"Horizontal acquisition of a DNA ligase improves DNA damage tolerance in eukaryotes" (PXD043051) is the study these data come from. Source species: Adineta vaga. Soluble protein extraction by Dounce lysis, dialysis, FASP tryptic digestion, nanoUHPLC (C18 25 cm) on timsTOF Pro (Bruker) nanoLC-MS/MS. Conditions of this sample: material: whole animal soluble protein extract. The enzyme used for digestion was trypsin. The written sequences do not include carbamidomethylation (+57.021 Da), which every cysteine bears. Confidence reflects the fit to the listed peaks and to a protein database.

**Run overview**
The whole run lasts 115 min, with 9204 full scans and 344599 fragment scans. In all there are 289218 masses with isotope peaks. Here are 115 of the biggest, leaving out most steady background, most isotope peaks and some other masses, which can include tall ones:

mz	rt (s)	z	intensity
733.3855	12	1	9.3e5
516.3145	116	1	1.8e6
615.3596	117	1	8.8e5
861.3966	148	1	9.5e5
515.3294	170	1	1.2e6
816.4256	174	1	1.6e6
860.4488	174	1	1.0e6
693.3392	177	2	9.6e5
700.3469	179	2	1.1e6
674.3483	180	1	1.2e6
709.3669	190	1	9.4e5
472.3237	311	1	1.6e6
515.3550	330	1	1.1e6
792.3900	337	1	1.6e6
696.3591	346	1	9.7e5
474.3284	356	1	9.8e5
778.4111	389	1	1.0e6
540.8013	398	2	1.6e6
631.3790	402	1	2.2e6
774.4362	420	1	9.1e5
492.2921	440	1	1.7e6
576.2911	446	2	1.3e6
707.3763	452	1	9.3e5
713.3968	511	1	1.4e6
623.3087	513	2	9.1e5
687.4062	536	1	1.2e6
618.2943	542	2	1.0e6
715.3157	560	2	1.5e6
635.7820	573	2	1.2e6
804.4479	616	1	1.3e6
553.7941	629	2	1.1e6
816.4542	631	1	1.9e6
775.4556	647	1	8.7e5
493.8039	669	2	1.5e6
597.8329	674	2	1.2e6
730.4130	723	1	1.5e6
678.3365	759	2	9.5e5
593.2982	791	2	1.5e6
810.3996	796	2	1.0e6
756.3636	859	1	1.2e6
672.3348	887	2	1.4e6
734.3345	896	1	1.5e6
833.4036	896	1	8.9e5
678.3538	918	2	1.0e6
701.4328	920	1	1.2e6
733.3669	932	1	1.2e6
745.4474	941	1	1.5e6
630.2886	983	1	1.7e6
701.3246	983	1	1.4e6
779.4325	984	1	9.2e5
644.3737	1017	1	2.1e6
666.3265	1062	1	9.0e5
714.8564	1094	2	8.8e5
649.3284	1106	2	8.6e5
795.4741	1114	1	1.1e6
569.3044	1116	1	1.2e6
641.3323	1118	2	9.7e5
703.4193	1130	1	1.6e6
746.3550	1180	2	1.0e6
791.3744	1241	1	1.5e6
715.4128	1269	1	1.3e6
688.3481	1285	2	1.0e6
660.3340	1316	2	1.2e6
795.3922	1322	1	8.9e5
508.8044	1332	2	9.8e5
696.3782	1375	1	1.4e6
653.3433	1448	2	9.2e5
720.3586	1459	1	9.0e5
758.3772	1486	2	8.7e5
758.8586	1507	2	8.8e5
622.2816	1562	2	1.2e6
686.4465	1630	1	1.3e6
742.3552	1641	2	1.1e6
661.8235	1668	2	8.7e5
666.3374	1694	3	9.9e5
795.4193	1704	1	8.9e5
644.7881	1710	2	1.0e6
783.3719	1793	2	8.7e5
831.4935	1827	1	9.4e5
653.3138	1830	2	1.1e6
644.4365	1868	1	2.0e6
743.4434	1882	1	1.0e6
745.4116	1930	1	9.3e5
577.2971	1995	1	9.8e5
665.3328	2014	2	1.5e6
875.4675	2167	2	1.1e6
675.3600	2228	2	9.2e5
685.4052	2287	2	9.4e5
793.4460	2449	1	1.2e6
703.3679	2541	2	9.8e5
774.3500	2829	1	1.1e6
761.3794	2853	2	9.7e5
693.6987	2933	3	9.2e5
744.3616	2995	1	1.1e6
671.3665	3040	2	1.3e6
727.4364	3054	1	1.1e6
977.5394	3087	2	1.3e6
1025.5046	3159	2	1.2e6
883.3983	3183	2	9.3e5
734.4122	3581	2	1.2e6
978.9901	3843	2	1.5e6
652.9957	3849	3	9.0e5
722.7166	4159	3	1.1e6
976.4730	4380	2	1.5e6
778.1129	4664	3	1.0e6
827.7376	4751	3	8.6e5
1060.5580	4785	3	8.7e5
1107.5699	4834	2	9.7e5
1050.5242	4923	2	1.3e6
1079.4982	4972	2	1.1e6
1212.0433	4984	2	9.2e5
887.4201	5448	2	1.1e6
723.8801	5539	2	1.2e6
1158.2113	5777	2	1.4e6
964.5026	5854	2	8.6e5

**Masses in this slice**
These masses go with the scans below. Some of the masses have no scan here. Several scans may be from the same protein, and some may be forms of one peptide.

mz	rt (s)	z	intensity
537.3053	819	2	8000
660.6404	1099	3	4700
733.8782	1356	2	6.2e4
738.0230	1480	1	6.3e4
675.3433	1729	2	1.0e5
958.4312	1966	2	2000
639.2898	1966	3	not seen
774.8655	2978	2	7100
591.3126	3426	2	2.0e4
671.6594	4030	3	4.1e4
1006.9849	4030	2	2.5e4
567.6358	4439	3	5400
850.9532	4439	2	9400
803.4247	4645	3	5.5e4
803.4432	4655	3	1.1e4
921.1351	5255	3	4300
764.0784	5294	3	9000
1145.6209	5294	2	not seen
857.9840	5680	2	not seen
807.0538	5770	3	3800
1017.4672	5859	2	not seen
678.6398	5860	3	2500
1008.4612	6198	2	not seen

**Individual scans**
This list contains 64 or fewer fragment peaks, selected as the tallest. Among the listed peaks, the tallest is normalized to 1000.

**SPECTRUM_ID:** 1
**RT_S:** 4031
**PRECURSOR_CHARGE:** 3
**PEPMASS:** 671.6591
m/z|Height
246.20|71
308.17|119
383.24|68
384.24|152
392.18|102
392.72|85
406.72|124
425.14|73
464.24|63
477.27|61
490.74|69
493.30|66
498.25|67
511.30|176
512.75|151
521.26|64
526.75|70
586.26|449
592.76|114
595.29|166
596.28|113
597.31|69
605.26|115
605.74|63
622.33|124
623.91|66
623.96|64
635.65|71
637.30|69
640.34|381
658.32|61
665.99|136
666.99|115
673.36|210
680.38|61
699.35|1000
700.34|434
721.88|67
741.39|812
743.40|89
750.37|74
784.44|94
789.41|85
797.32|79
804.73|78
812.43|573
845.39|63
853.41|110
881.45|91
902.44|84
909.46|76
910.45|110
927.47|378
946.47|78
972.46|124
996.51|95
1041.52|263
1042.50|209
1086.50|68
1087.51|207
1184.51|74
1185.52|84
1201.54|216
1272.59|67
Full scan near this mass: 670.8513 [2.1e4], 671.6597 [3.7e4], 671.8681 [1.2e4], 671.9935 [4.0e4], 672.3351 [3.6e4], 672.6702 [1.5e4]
Plausible peptides: {"GHIYDILCNWTEQHVK": "99%"}
Interpreted peaks: 383.24: y3 +HVK | 511.30: y4 +Q | 640.34: y5 +E | 741.39: y6 +T | 927.47: y7 +W | 464.24: y7++ | 1041.52: y8 +N | 521.26: y8++ | 1201.54: y9 +C | 853.41: y13++ | 308.17: b3 +GHI | 586.26: b5 +YD | 699.35: b6 +I | 812.43: b7 +L | 406.72: b7++ | 972.46: b8 +C | 1086.50: b9 +N | 1272.59: b10 +W | 622.33: y5-H2O | 909.46: y7-H2O | 910.45: y7-NH3 | 512.75: y8-NH3++ | 1184.51: y9-NH3 | 592.76: y9-NH3++ | 784.44: a7 | 665.99: parent-NH3+++ | 392.18: int IYD | 1185.52: y9-NH3 isotope

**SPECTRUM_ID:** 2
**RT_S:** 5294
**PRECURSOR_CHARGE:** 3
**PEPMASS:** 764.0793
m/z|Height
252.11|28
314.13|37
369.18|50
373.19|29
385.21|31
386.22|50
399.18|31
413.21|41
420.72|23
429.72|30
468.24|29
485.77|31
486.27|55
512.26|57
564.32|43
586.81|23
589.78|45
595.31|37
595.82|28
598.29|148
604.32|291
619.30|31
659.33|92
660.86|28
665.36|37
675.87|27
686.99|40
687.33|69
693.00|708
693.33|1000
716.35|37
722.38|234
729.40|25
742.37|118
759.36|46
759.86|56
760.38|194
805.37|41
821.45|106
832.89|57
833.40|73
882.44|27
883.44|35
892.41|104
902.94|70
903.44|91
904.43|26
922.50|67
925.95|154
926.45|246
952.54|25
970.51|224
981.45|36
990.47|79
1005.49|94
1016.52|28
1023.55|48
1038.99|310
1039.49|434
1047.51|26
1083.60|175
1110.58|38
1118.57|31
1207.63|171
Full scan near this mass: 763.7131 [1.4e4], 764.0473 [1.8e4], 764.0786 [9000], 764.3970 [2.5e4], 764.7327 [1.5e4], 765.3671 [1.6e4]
Plausible peptides: {"NHFLFTPLLPSTTVGTLEFR": "99%"}
Interpreted peaks: 564.32: y4 | 665.36: y5 +T | 722.38: y6 +G | 821.45: y7 +V | 922.50: y8 +T | 1023.55: y9 +T | 1110.58: y10 +S | 1207.63: y11 +P | 604.32: y11++ | 660.86: y12++ +L | 252.11: b2 +NH | 399.18: b3 +F | 512.26: b4 +L | 659.33: b5 +F | 760.38: b6 +T | 970.51: b8 +PL | 485.77: b8++ | 1083.60: b9 +L | 595.31: y11-H2O++ | 742.37: b6-H2O | 675.87: b12-H2O++

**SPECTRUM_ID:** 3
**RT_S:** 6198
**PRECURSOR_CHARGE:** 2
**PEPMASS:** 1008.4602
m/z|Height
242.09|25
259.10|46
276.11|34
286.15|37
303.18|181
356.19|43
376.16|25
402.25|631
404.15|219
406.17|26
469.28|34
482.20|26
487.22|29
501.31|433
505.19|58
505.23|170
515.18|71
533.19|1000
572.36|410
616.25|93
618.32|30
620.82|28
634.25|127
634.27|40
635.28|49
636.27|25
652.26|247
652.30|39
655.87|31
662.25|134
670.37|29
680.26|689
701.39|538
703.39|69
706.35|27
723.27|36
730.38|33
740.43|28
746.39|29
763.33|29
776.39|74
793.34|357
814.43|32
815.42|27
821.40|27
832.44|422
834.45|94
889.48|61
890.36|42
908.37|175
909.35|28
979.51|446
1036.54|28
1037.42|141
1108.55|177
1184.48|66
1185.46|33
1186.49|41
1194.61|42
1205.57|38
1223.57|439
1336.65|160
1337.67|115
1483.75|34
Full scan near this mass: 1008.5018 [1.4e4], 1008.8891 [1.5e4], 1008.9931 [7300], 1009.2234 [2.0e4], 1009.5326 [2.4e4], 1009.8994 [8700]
Plausible peptides: {"[Glu->pyro-Glu]-EYEEFLDEFMEAVVQR": "75%"}
Interpreted peaks: 303.18: y2 +QR | 402.25: y3 +V | 501.31: y4 +V | 572.36: y5 +A | 701.39: y6 +E | 832.44: y7 +M | 979.51: y8 +F | 1108.55: y9 +E | 1223.57: y10 +D | 1336.65: y11 +L | 1483.75: y12 +F | 404.15: b3 +[Glu->pyro-Glu]-EYE | 533.19: b4 +E | 680.26: b5 +F | 793.34: b6 +L | 908.37: b7 +D | 1037.42: b8 +E | 1184.48: b9 +F | 286.15: y2-NH3 | 814.43: y7-H2O | 815.42: y7-NH3 | 1205.57: y10-H2O | 515.18: b4-H2O | 662.25: b5-H2O | 890.36: b7-H2O | 376.16: a3 | 505.19: a4 | 652.26: a5 | 505.23: int EFLD

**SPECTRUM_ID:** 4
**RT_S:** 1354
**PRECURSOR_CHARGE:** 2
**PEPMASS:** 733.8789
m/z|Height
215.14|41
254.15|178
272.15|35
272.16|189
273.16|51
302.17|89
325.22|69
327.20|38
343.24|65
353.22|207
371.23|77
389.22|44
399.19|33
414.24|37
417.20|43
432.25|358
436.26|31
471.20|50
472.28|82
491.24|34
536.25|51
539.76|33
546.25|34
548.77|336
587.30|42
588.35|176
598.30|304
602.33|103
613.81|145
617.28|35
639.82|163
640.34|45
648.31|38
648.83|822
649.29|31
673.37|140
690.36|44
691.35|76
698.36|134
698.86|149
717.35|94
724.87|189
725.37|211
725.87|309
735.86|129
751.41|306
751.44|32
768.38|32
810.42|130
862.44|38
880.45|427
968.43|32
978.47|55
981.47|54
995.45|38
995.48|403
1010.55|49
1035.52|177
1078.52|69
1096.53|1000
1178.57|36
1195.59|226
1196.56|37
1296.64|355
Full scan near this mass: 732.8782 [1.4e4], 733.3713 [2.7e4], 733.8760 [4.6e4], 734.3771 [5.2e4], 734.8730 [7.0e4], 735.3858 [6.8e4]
Plausible peptides: {"AVTVTDEYRPSTK": "99%"}
Interpreted peaks: 432.25: y4 | 588.35: y5 +R | 751.41: y6 +Y | 880.45: y7 +E | 995.48: y8 +D | 1096.53: y9 +T | 548.77: y9++ | 1195.59: y10 +V | 598.30: y10++ | 1296.64: y11 +T | 648.83: y11++ | 698.36: y12++ +V | 272.16: b3 +AVT | 371.23: b4 +V | 472.28: b5 +T | 587.30: b6 +D | 1035.52: b9 +EYR | 414.24: y4-H2O | 862.44: y7-H2O | 978.47: y8-NH3 | 1078.52: y9-H2O | 539.76: y9-H2O++ | 1178.57: y10-NH3 | 639.82: y11-H2O++ | 254.15: b3-H2O | 353.22: b4-H2O | 343.24: a4 | 724.87: parent-H2O++ | 725.37: parent-NH3++ | 302.17: int TVT | 417.20: int TVTD | 698.86: y12++ isotope | 725.87: parent-NH3++ isotope

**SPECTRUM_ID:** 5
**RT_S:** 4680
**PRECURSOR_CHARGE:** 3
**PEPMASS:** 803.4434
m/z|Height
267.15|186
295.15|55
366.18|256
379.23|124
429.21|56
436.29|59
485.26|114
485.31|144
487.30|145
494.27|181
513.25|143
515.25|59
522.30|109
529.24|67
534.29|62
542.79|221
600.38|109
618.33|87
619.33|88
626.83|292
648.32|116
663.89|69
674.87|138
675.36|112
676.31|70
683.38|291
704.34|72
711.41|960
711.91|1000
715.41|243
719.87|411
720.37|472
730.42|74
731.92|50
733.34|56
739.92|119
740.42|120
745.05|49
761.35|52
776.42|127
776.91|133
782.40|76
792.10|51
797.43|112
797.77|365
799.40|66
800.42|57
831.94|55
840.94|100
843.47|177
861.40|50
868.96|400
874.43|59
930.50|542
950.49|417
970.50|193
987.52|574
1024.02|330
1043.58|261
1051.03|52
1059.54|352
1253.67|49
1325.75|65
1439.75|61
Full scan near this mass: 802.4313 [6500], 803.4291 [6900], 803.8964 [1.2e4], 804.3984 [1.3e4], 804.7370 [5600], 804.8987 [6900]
Plausible peptides: unassigned

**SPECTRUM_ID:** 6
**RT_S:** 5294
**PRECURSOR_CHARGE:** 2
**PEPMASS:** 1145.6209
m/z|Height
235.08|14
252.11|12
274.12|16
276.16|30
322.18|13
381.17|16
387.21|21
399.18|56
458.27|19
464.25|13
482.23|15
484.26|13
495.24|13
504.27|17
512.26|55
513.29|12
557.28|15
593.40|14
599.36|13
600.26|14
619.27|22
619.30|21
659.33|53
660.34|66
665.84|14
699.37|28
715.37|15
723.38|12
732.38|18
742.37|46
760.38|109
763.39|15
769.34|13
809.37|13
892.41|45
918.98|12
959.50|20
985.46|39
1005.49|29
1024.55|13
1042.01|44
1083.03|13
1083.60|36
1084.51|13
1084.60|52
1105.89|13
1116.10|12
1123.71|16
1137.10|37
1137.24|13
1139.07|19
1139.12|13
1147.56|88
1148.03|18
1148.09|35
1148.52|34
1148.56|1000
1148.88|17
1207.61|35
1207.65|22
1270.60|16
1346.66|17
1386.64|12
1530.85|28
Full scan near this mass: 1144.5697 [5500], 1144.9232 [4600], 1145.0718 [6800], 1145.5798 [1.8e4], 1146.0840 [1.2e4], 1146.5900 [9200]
Same neutral mass as scan 2, in a different charge state and at about the same time. The peaks in common include scan 2's b2, b3, b4, b5, b6, b9 and y11.
Plausible peptides: {"NHFLFTPLLPSTTVGTLEFR": "90%"}
Interpreted peaks: 1207.65: y11 | 1530.85: y14 +PLL | 252.11: b2 +NH | 399.18: b3 +F | 512.26: b4 +L | 659.33: b5 +F | 760.38: b6 +T | 1083.60: b9 +PLL | 235.08: b2-NH3 | 381.17: b3-H2O | 495.24: b4-NH3 | 742.37: b6-H2O | 732.38: a6 | 1137.10: parent-NH3++

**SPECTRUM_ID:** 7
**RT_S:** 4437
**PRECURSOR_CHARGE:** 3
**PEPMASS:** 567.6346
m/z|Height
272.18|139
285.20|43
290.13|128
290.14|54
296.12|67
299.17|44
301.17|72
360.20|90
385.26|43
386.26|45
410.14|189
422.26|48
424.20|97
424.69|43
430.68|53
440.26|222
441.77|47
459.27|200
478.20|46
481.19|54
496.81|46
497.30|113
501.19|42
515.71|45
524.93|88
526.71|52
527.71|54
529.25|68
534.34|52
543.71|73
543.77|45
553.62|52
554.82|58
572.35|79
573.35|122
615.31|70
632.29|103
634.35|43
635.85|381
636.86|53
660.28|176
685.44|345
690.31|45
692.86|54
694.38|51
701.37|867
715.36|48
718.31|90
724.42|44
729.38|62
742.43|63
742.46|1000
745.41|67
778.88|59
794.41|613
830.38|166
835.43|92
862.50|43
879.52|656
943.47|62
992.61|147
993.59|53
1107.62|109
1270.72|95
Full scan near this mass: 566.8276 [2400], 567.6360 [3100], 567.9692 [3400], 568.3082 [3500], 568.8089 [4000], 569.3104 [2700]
Plausible peptides: none found

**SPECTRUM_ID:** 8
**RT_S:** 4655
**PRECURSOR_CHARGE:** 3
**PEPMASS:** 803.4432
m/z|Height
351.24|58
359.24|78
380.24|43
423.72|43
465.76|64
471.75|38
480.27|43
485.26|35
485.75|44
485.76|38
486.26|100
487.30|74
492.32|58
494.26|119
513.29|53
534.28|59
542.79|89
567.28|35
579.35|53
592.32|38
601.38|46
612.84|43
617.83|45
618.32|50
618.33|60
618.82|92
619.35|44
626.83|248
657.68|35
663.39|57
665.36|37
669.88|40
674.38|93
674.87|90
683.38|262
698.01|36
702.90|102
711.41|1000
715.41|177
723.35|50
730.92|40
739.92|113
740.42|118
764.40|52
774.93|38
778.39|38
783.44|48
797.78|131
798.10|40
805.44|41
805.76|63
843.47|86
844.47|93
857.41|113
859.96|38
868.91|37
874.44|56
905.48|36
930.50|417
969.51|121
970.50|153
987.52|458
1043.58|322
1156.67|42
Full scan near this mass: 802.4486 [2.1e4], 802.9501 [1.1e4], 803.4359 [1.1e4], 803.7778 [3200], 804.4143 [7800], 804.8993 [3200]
Plausible peptides: unknown

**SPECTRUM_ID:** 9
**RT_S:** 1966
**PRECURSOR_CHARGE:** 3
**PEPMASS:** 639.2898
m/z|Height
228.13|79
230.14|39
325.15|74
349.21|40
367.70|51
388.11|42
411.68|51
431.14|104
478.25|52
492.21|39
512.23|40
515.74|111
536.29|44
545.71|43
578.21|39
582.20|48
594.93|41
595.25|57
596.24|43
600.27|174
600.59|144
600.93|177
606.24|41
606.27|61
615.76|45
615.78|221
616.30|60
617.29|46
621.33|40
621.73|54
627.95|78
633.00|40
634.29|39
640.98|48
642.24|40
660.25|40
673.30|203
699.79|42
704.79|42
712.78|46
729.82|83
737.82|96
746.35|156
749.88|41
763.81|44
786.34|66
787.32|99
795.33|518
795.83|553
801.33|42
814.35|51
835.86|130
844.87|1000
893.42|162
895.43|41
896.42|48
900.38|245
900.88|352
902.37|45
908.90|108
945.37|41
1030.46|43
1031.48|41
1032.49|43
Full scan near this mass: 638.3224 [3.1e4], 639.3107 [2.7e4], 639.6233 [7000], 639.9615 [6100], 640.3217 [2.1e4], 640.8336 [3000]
Plausible peptides: {"VQVDEDAEHFHMETTK": "99%"}
Interpreted peaks: 349.21: y3 +TTK | 478.25: y4 +E | 746.35: y6 +HM | 893.42: y7 +F | 515.74: y8++ +H | 615.78: y10++ +AE | 673.30: y11++ +D | 737.82: y12++ +E | 795.33: y13++ +D | 844.87: y14++ +V | 908.90: y15++ +Q | 606.27: y15+++ | 228.13: b2 +VQ | 512.23: b9++ | 835.86: y14-H2O++ | 900.38: y15-NH3++ | 431.14: int DEDA | 795.83: y13++ isotope | 900.88: y15-NH3++ isotope

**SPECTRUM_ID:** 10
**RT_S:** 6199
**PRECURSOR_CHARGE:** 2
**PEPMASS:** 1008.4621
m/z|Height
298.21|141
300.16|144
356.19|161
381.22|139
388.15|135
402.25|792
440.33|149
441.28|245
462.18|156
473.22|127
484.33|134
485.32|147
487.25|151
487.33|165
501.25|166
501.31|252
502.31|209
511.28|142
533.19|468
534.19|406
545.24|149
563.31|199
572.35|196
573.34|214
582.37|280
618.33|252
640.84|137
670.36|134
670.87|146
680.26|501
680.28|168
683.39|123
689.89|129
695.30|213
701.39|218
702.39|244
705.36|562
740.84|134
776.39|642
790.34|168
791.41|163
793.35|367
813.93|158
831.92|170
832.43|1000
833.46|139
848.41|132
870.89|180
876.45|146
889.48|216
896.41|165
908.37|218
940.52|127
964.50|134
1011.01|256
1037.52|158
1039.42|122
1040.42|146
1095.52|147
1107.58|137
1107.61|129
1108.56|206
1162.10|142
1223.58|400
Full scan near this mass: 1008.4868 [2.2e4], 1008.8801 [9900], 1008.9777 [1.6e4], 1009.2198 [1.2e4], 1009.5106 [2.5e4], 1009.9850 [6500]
Plausible peptides: {"[Glu->pyro-Glu]-EYEEFLDEFMEAVVQR": "75%"}
Interpreted peaks: 402.25: y3 +VQR | 501.31: y4 +V | 572.35: y5 +A | 701.39: y6 +E | 832.43: y7 +M | 1108.56: y9 +EF | 1223.58: y10 +D | 533.19: b4 | 680.26: b5 +F | 793.35: b6 +L | 908.37: b7 +D | 683.39: y6-H2O | 300.16: int EAV

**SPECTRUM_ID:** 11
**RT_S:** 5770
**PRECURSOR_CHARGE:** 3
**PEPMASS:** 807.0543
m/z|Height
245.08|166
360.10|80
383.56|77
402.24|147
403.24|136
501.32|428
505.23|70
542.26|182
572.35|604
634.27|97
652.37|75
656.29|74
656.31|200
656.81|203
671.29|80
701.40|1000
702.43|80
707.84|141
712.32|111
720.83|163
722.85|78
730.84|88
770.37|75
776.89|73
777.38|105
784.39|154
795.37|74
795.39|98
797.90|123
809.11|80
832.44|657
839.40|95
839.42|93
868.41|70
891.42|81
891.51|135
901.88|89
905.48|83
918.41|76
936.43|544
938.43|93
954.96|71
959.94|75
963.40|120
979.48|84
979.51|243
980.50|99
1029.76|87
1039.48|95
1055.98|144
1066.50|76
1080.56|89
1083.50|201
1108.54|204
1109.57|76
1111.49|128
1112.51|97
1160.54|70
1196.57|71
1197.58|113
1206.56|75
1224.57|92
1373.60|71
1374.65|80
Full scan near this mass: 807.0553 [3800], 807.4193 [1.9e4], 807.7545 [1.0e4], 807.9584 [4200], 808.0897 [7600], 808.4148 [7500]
Plausible peptides: {"VTGKEYEEFLDEFMEAVVQR": "99%"}
Interpreted peaks: 402.24: y3 +VQR | 501.32: y4 +V | 572.35: y5 +A | 701.40: y6 +E | 832.44: y7 +M | 979.51: y8 +F | 1108.54: y9 +E | 1160.54: y19++ | 936.43: b8 | 1083.50: b9 +F | 542.26: b9++ | 1196.57: b10 +L | 656.31: b11++ +D | 720.83: b12++ +E | 959.94: b16++ | 1206.56: y10-NH3 | 797.90: y13-H2O++ | 918.41: b8-H2O | 712.32: b12-NH3++ | 245.08: int DE | 505.23: int EFLD | 656.81: b11++ isotope

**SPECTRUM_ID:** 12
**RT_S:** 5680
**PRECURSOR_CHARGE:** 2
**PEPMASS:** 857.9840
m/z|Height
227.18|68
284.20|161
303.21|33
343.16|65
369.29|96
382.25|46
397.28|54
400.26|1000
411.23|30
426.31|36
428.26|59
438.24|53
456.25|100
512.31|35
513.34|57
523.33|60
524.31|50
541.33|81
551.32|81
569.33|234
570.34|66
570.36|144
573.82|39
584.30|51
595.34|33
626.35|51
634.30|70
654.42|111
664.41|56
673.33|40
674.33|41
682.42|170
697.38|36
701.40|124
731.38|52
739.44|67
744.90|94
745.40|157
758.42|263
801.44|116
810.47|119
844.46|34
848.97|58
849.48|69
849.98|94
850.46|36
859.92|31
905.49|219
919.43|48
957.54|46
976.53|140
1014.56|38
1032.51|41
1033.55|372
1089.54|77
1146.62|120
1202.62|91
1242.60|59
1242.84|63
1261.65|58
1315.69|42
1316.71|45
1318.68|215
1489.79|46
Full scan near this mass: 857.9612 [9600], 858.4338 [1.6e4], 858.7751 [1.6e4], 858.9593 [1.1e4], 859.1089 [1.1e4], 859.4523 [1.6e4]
Plausible peptides: {"ILGLGDLGAFGMGIPVGK": "99%"}
Interpreted peaks: 303.21: y3 +VGK | 400.26: y4 +P | 513.34: y5 +I | 570.36: y6 +G | 701.40: y7 +M | 758.42: y8 +G | 905.49: y9 +F | 976.53: y10 +A | 1033.55: y11 +G | 1146.62: y12 +L | 573.82: y12++ | 1261.65: y13 +D | 1318.68: y14 +G | 744.90: y16++ +GL | 801.44: y17++ +L | 227.18: b2 +IL | 284.20: b3 +G | 397.28: b4 +L | 569.33: b6 +GD | 682.42: b7 +L | 739.44: b8 +G | 810.47: b9 +A | 957.54: b10 +F | 1014.56: b11 +G | 1202.62: b13 +MG | 1315.69: b14 +I | 382.25: y4-H2O | 551.32: b6-H2O | 664.41: b7-H2O | 369.29: a4 | 541.33: a6 | 654.42: a7 | 848.97: parent-H2O++ | 849.48: parent-NH3++ | 343.16: int GLGD | 745.40: y16++ isotope | 849.98: parent-NH3++ isotope

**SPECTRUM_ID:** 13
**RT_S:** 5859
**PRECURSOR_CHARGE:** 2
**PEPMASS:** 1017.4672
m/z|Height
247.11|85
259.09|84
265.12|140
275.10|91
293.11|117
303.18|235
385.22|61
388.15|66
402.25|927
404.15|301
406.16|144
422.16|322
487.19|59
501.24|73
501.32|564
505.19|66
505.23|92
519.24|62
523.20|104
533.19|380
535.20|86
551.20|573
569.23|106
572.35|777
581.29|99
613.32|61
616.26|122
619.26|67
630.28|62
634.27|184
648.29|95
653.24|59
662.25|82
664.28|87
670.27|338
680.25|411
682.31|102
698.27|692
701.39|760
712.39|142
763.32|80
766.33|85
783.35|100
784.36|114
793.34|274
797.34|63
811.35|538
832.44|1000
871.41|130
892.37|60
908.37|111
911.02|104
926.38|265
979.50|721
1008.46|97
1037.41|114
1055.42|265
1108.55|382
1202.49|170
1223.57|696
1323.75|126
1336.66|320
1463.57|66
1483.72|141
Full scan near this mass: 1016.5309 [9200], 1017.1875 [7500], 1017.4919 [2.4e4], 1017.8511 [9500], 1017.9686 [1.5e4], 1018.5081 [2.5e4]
Relative to scan 11, the neutral mass is about 385.22 Da lighter. Shared peaks include that scan's y3, y4, y5, y6, y7, y8 and y9. Moved by the same mass: that scan's b8 to 551.20 (b4 here), b9 to 698.27 (b5 here), b10 to 811.35 (b6 here).
Plausible peptides: {"EYEEFLDEFMEAVVQR": "99%"}
Interpreted peaks: 303.18: y2 +QR | 402.25: y3 +V | 501.32: y4 +V | 572.35: y5 +A | 701.39: y6 +E | 832.44: y7 +M | 979.50: y8 +F | 1108.55: y9 +E | 1223.57: y10 +D | 1336.66: y11 +L | 1483.72: y12 +F | 871.41: y14++ +EE | 293.11: b2 +EY | 422.16: b3 +E | 551.20: b4 +E | 698.27: b5 +F | 811.35: b6 +L | 926.38: b7 +D | 1055.42: b8 +E | 1202.49: b9 +F | 385.22: y3-NH3 | 275.10: b2-H2O | 404.15: b3-H2O | 533.19: b4-H2O | 680.25: b5-H2O | 793.34: b6-H2O | 908.37: b7-H2O | 1037.41: b8-H2O | 265.12: a2 | 523.20: a4 | 670.27: a5 | 783.35: a6 | 1008.46: parent-H2O++ | 259.09: int EE | 388.15: int EEF-H2O | 406.16: int EEF | 505.23: int EFLD | 519.24: int EEFL | 569.23: int YEEF

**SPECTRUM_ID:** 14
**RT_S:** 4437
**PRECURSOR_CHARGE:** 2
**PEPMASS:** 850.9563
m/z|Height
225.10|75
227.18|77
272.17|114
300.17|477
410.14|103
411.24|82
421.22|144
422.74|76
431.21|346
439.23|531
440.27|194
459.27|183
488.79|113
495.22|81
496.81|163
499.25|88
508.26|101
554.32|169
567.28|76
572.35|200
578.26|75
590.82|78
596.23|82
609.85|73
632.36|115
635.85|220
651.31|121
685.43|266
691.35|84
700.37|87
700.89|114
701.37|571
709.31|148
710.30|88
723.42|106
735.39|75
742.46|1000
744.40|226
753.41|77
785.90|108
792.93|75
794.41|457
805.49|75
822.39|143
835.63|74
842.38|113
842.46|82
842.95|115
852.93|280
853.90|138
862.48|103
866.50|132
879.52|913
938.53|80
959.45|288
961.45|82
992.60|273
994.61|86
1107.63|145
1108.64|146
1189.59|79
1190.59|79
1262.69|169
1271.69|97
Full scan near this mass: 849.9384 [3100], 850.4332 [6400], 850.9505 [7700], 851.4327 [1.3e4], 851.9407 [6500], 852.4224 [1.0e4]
Plausible peptides: no peptide assigned

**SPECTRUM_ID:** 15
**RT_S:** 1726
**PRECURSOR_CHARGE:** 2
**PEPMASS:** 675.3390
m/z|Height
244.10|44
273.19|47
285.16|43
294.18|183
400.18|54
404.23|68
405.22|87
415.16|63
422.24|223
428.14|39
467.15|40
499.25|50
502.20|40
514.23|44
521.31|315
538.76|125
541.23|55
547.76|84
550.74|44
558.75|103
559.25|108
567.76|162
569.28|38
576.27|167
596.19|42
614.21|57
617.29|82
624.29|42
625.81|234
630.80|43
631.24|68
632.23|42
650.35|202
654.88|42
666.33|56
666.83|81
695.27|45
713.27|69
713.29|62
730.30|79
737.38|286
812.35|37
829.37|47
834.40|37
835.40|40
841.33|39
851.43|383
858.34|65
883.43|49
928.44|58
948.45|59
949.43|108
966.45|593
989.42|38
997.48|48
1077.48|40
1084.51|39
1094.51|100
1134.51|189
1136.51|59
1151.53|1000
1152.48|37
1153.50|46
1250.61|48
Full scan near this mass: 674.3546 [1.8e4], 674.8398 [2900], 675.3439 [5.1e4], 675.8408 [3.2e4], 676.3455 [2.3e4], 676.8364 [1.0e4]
Plausible peptides: {"VVGQDNSEVQFK": "75%"}
Interpreted peaks: 294.18: y2 +FK | 422.24: y3 +Q | 521.31: y4 +V | 650.35: y5 +E | 737.38: y6 +S | 851.43: y7 +N | 966.45: y8 +D | 1094.51: y9 +Q | 547.76: y9++ | 1151.53: y10 +G | 576.27: y10++ | 1250.61: y11 +V | 625.81: y11++ | 499.25: b5 | 829.37: b8 +NSE | 928.44: b9 +V | 404.23: y3-H2O | 405.22: y3-NH3 | 834.40: y7-NH3 | 948.45: y8-H2O | 949.43: y8-NH3 | 1077.48: y9-NH3 | 538.76: y9-H2O++ | 1134.51: y10-NH3 | 567.76: y10-NH3++ | 617.29: y11-NH3++ | 812.35: b8-NH3 | 666.33: parent-H2O++ | 666.83: parent-NH3++ | 244.10: int QD | 285.16: int VGQ | 400.18: int VGQD | 415.16: int GQDN | 835.40: y7-NH3 isotope

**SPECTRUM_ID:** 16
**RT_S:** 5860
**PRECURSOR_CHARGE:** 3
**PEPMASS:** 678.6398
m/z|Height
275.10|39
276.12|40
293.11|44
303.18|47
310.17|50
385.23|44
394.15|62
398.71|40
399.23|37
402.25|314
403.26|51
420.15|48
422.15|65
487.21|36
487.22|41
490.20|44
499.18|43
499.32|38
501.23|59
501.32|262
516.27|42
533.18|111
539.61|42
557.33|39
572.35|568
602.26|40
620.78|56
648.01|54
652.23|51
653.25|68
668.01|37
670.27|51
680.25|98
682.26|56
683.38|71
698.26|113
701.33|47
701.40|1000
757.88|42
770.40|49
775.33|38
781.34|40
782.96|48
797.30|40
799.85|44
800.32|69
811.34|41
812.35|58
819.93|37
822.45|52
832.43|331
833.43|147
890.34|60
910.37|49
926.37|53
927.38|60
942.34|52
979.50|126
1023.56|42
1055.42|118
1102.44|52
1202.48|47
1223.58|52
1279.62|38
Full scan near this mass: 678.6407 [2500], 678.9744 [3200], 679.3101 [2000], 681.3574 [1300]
Same neutral mass as scan 13, at another charge and at about the same time. The peaks in common include that scan's y2, y3, y4, y5, y6, y7, y8 and y10.
Plausible peptides: {"EYEEFLDEFMEAVVQR": "99%"}
Interpreted peaks: 303.18: y2 +QR | 402.25: y3 +V | 501.32: y4 +V | 572.35: y5 +A | 701.40: y6 +E | 832.43: y7 +M | 979.50: y8 +F | 1223.58: y10 +DE | 422.15: b3 +EYE | 698.26: b5 +EF | 811.34: b6 +L | 926.37: b7 +D | 1055.42: b8 +E | 1202.48: b9 +F | 683.38: y6-H2O | 275.10: b2-H2O | 533.18: b4-H2O | 680.25: b5-H2O | 670.27: a5 | 927.38: b7 isotope

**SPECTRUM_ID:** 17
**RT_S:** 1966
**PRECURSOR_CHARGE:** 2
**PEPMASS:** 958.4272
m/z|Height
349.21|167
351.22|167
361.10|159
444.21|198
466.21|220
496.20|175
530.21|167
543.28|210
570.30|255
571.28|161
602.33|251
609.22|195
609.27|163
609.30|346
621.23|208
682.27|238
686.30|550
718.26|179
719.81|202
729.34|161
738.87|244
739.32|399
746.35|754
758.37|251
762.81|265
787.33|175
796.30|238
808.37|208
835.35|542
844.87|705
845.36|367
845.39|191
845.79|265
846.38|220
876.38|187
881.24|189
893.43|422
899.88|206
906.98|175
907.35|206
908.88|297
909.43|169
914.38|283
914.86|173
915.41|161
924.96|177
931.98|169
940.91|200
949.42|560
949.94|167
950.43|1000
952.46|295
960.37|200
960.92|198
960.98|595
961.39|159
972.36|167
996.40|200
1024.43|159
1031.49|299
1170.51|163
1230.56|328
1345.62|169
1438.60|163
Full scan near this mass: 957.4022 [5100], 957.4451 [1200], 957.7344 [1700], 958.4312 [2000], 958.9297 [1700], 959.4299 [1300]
Same neutral mass as scan 9, in a different charge state and at about the same time. Shared peaks include that scan's y3, y6, y7, y14++ and y15++.
Plausible peptides: {"VQVDEDAEHFHMETTK": "99%"}
Interpreted peaks: 349.21: y3 +TTK | 609.30: y5 +ME | 746.35: y6 +H | 893.43: y7 +F | 1230.56: y10 +AEH | 844.87: y14++ | 908.88: y15++ +Q | 571.28: b5 | 686.30: b6 +D | 1170.51: b10 | 1438.60: b12 +HM | 719.81: b12++ | 876.38: y7-NH3 | 899.88: y15-H2O++ | 739.32: b7-H2O | 543.28: a5 | 949.42: parent-H2O++

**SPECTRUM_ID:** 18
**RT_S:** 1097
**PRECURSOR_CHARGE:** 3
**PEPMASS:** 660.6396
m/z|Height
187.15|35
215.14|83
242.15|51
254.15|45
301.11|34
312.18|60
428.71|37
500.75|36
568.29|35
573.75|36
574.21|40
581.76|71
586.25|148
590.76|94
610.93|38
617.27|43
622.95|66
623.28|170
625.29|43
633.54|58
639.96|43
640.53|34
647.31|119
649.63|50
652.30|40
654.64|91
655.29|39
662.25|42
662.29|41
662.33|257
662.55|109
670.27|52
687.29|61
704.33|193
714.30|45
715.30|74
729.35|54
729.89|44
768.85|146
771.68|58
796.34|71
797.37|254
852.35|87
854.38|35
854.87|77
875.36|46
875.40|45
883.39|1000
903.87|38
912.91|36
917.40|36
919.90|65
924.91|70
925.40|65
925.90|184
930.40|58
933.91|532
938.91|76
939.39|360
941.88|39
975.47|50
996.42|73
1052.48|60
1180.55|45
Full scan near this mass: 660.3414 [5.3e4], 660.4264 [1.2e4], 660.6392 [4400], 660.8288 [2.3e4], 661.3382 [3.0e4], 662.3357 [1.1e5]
Plausible peptides: {"LSGDAENLQISHECNHR": "99%"}
Interpreted peaks: 312.18: y2 +HR | 586.25: y4 +CN | 715.30: y5 +E | 852.35: y6 +H | 939.39: y7 +S | 1052.48: y8 +I | 590.76: y9++ +Q | 647.31: y10++ +L | 704.33: y11++ +N | 768.85: y12++ +E | 933.91: y16++ | 622.95: y16+++ | 687.29: b7 | 581.76: y9-H2O++ | 924.91: y16-H2O++ | 925.40: y16-NH3++ | 670.27: b7-NH3 | 654.64: parent-H2O+++

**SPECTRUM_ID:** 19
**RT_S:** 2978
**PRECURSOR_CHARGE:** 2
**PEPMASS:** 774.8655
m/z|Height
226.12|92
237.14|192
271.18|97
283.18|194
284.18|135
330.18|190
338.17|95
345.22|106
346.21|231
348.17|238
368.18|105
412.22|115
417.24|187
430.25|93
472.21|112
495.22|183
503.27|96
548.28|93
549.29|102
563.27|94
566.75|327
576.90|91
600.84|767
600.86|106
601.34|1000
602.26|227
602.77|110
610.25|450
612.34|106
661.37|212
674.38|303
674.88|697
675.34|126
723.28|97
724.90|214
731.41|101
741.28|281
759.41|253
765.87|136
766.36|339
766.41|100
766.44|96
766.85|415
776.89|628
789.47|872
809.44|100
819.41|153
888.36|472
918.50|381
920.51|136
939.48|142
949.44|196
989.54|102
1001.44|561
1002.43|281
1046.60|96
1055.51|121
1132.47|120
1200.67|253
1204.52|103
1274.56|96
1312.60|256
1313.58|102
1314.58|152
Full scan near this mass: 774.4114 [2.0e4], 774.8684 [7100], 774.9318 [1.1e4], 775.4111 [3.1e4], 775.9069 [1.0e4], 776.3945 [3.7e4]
Plausible peptides: {"HVEEDMFLMAAQK": "99%"}
Interpreted peaks: 346.21: y3 +AQK | 417.24: y4 +A | 548.28: y5 +M | 661.37: y6 +L | 939.48: y8 +MF | 1312.60: y11 +EED | 237.14: b2 +HV | 495.22: b4 +EE | 610.25: b5 +D | 741.28: b6 +M | 888.36: b7 +F | 1001.44: b8 +L | 1132.47: b9 +M | 566.75: b9++ | 602.26: b10++ +A | 1274.56: b11 +A | 348.17: b3-H2O | 723.28: b6-H2O | 765.87: parent-H2O++ | 766.36: parent-NH3++ | 766.85: parent-NH3++ isotope

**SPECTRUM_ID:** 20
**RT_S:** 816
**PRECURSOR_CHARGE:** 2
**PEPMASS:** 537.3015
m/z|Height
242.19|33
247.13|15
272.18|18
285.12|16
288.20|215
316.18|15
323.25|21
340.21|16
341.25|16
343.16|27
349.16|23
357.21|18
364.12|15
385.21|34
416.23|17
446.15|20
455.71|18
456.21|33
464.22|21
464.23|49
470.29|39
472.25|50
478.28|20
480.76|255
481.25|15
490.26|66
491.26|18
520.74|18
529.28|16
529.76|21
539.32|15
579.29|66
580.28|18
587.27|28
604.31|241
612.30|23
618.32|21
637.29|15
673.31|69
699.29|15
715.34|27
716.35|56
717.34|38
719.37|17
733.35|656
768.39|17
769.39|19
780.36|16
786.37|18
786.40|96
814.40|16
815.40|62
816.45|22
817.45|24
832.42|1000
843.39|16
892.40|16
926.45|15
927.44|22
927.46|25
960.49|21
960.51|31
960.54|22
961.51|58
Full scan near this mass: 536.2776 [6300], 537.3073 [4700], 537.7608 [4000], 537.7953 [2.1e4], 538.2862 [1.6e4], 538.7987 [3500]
Plausible peptides: {"LKVENSDIR": "99%"}
Interpreted peaks: 288.20: y2 +IR | 490.26: y4 +SD | 604.31: y5 +N | 733.35: y6 +E | 832.42: y7 +V | 960.51: y8 +K | 480.76: y8++ | 242.19: b2 +LK | 341.25: b3 +V | 470.29: b4 +E | 786.40: b7 +NSD | 472.25: y4-H2O | 587.27: y5-NH3 | 715.34: y6-H2O | 814.40: y7-H2O | 815.40: y7-NH3 | 323.25: b3-H2O | 768.39: b7-H2O | 343.16: int VEN | 357.21: int KVE | 446.15: int ENSD

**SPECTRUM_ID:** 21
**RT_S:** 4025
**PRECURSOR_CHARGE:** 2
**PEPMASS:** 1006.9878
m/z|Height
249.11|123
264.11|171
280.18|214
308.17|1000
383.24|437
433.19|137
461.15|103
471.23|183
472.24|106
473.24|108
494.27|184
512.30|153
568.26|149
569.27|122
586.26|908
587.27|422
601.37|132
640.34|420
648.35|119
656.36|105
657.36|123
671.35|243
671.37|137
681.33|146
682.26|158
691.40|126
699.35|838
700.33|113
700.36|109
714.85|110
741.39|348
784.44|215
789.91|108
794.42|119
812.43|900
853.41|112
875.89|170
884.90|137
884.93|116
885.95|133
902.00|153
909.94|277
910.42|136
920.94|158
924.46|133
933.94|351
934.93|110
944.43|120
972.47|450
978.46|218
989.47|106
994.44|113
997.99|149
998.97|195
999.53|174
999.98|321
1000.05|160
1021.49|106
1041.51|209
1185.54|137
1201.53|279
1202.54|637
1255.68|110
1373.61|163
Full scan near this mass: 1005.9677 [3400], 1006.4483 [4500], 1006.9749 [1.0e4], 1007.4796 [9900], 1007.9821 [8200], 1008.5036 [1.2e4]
The same neutral mass as scan 1, at another charge and at about the same time. Recurring here: that scan's b7, b8, y3, y5, y6, y8, y9 and y13++.
Plausible peptides: {"GHIYDILCNWTEQHVK": "98%"}
Interpreted peaks: 383.24: y3 +HVK | 640.34: y5 +EQ | 741.39: y6 +T | 1041.51: y8 +NW | 1201.53: y9 +C | 853.41: y13++ | 909.94: y14++ +I | 308.17: b3 +GHI | 471.23: b4 +Y | 586.26: b5 +D | 699.35: b6 +I | 812.43: b7 +L | 972.47: b8 +C | 1373.61: b11 +NWT | 933.94: b15++ | 494.27: y4-NH3 | 910.42: y7-NH3 | 568.26: b5-H2O | 681.33: b6-H2O | 794.42: b7-H2O | 875.89: b14-NH3++ | 280.18: a3 | 671.35: a6 | 784.44: a7 | 997.99: parent-H2O++

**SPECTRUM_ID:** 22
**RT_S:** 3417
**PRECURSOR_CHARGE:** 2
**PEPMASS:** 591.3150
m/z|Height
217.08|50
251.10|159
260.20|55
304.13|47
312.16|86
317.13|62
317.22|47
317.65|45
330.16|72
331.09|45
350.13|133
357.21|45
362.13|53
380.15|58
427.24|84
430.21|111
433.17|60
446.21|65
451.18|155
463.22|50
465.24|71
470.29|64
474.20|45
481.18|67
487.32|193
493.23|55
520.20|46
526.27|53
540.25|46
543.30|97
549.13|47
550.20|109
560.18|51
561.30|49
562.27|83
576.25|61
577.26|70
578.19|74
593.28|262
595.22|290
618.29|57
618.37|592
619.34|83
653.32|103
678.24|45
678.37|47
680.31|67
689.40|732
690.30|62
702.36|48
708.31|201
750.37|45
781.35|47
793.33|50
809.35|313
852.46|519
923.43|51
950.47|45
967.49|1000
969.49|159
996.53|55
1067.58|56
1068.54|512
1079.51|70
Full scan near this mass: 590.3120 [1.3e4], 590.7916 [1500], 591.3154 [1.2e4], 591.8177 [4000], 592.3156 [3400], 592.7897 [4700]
Plausible peptides: {"LTDYAMNILK": "99%"}
Interpreted peaks: 487.32: y4 | 618.37: y5 +M | 689.40: y6 +A | 852.46: y7 +Y | 967.49: y8 +D | 1068.54: y9 +T | 330.16: b3 +LTD | 493.23: b4 +Y | 809.35: b7 +AMN | 470.29: y4-NH3 | 950.47: y8-NH3 | 312.16: b3-H2O | 465.24: a4 | 217.08: int TD | 350.13: int DYA | 380.15: int TDY | 430.21: int AMNI | 451.18: int TDYA | 481.18: int DYAM

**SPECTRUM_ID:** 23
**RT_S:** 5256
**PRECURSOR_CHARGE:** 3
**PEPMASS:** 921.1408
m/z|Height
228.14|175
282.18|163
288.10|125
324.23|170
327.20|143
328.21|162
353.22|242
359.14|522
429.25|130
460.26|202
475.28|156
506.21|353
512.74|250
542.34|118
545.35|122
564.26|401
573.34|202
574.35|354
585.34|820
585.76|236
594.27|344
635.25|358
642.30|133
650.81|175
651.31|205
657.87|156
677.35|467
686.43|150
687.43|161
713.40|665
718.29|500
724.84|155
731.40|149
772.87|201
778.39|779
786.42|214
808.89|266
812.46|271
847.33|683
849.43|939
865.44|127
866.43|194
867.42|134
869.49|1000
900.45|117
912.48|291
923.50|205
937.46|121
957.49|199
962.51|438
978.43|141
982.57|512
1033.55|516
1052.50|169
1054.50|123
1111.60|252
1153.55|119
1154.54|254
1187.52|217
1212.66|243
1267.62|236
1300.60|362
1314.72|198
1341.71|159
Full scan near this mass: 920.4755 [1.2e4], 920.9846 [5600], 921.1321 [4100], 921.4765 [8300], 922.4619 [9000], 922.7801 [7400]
Plausible peptides: {"TFHPGQGNNAYIFPAIALATIACSAR": "90%"}
Interpreted peaks: 564.26: y5 | 677.35: y6 +I | 778.39: y7 +T | 849.43: y8 +A | 962.51: y9 +L | 1033.55: y10 +A | 1314.72: y13 +PAI | 657.87: y13++ | 731.40: y14++ +F | 869.49: y16++ +YI | 512.74: b10++ | 1187.52: b11 +Y | 594.27: b11++ | 1300.60: b12 +I | 650.81: b12++ | 772.87: b14++ +FP | 900.45: b17++ +AIA | 585.76: b11-NH3++ | 642.30: b12-NH3++ | 282.18: int PAI | 353.22: int PAIA | 429.25: int IFPA | 651.31: b12++ isotope

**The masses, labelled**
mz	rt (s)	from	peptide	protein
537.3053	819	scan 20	LKVENSDIR	DUF4097 domain-containing protein (A0A814GL94)
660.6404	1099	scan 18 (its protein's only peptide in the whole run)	LSGDAENLQISHECNHR	WD repeat-containing protein 54 beta-propeller domain-containing protein (A0A819G4H2) (rests on one peptide)
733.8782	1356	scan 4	AVTVTDEYRPSTK	Malic enzyme (A0A813XXU5)
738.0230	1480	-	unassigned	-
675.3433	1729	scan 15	VVGQDNSEVQFK (uncertain)	-
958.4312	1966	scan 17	VQVDEDAEHFHMETTK	DUF4097 domain-containing protein (A0A814GL94)
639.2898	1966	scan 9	VQVDEDAEHFHMETTK	DUF4097 domain-containing protein (A0A814GL94)
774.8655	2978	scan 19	HVEEDMFLMAAQK	a variant or close relative of Malic enzyme (A0A813XXU5)
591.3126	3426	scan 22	LTDYAMNILK	NADH dehydrogenase (A0A813RVW4)
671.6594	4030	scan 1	GHIYDILCNWTEQHVK	Malic enzyme (A0A813XXU5)
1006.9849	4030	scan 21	GHIYDILCNWTEQHVK	Malic enzyme (A0A813XXU5)
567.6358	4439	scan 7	unassigned	-
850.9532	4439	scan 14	unassigned	-
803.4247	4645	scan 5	unassigned	-
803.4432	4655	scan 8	unassigned	-
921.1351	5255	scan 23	TFHPGQGNNAYIFPAIALATIACSAR	a variant or close relative of Malic enzyme (A0A813XXU5)
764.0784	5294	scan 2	NHFLFTPLLPSTTVGTLEFR	NADH dehydrogenase (A0A813RVW4)
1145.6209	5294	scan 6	NHFLFTPLLPSTTVGTLEFR	NADH dehydrogenase (A0A813RVW4)
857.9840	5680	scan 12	ILGLGDLGAFGMGIPVGK	Malic enzyme (A0A813XXU5)
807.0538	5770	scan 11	VTGKEYEEFLDEFMEAVVQR	Malic enzyme (A0A813XXU5)
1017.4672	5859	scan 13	EYEEFLDEFMEAVVQR	Malic enzyme (A0A813XXU5)
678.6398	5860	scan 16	EYEEFLDEFMEAVVQR	Malic enzyme (A0A813XXU5)
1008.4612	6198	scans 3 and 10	[Glu->pyro-Glu]-EYEEFLDEFMEAVVQR (uncertain)	Malic enzyme (A0A813XXU5), if the peptide is right

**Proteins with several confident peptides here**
- Scans 1, 4, 11, 12, 13, 16, 19, 21 and 23: 7 peptides of Malic enzyme (EDS130_LOCUS8638, A0A813XXU5, Adineta ricciae) or of its close relatives. Scans 3 and 10 may belong here too.
- Scans 2, 6 and 22: 2 peptides of NADH dehydrogenase (JYZ213_LOCUS4498, A0A813RVW4, Adineta steineri). These scans cover residues 908-927 and 1086-1095 of its 1295 residues.
- Scans 9, 17 and 20: 2 peptides of DUF4097 domain-containing protein (XAT740_LOCUS13039, A0A814GL94, Adineta ricciae). These scans cover residues 202-210 and 302-317 of its 413 residues.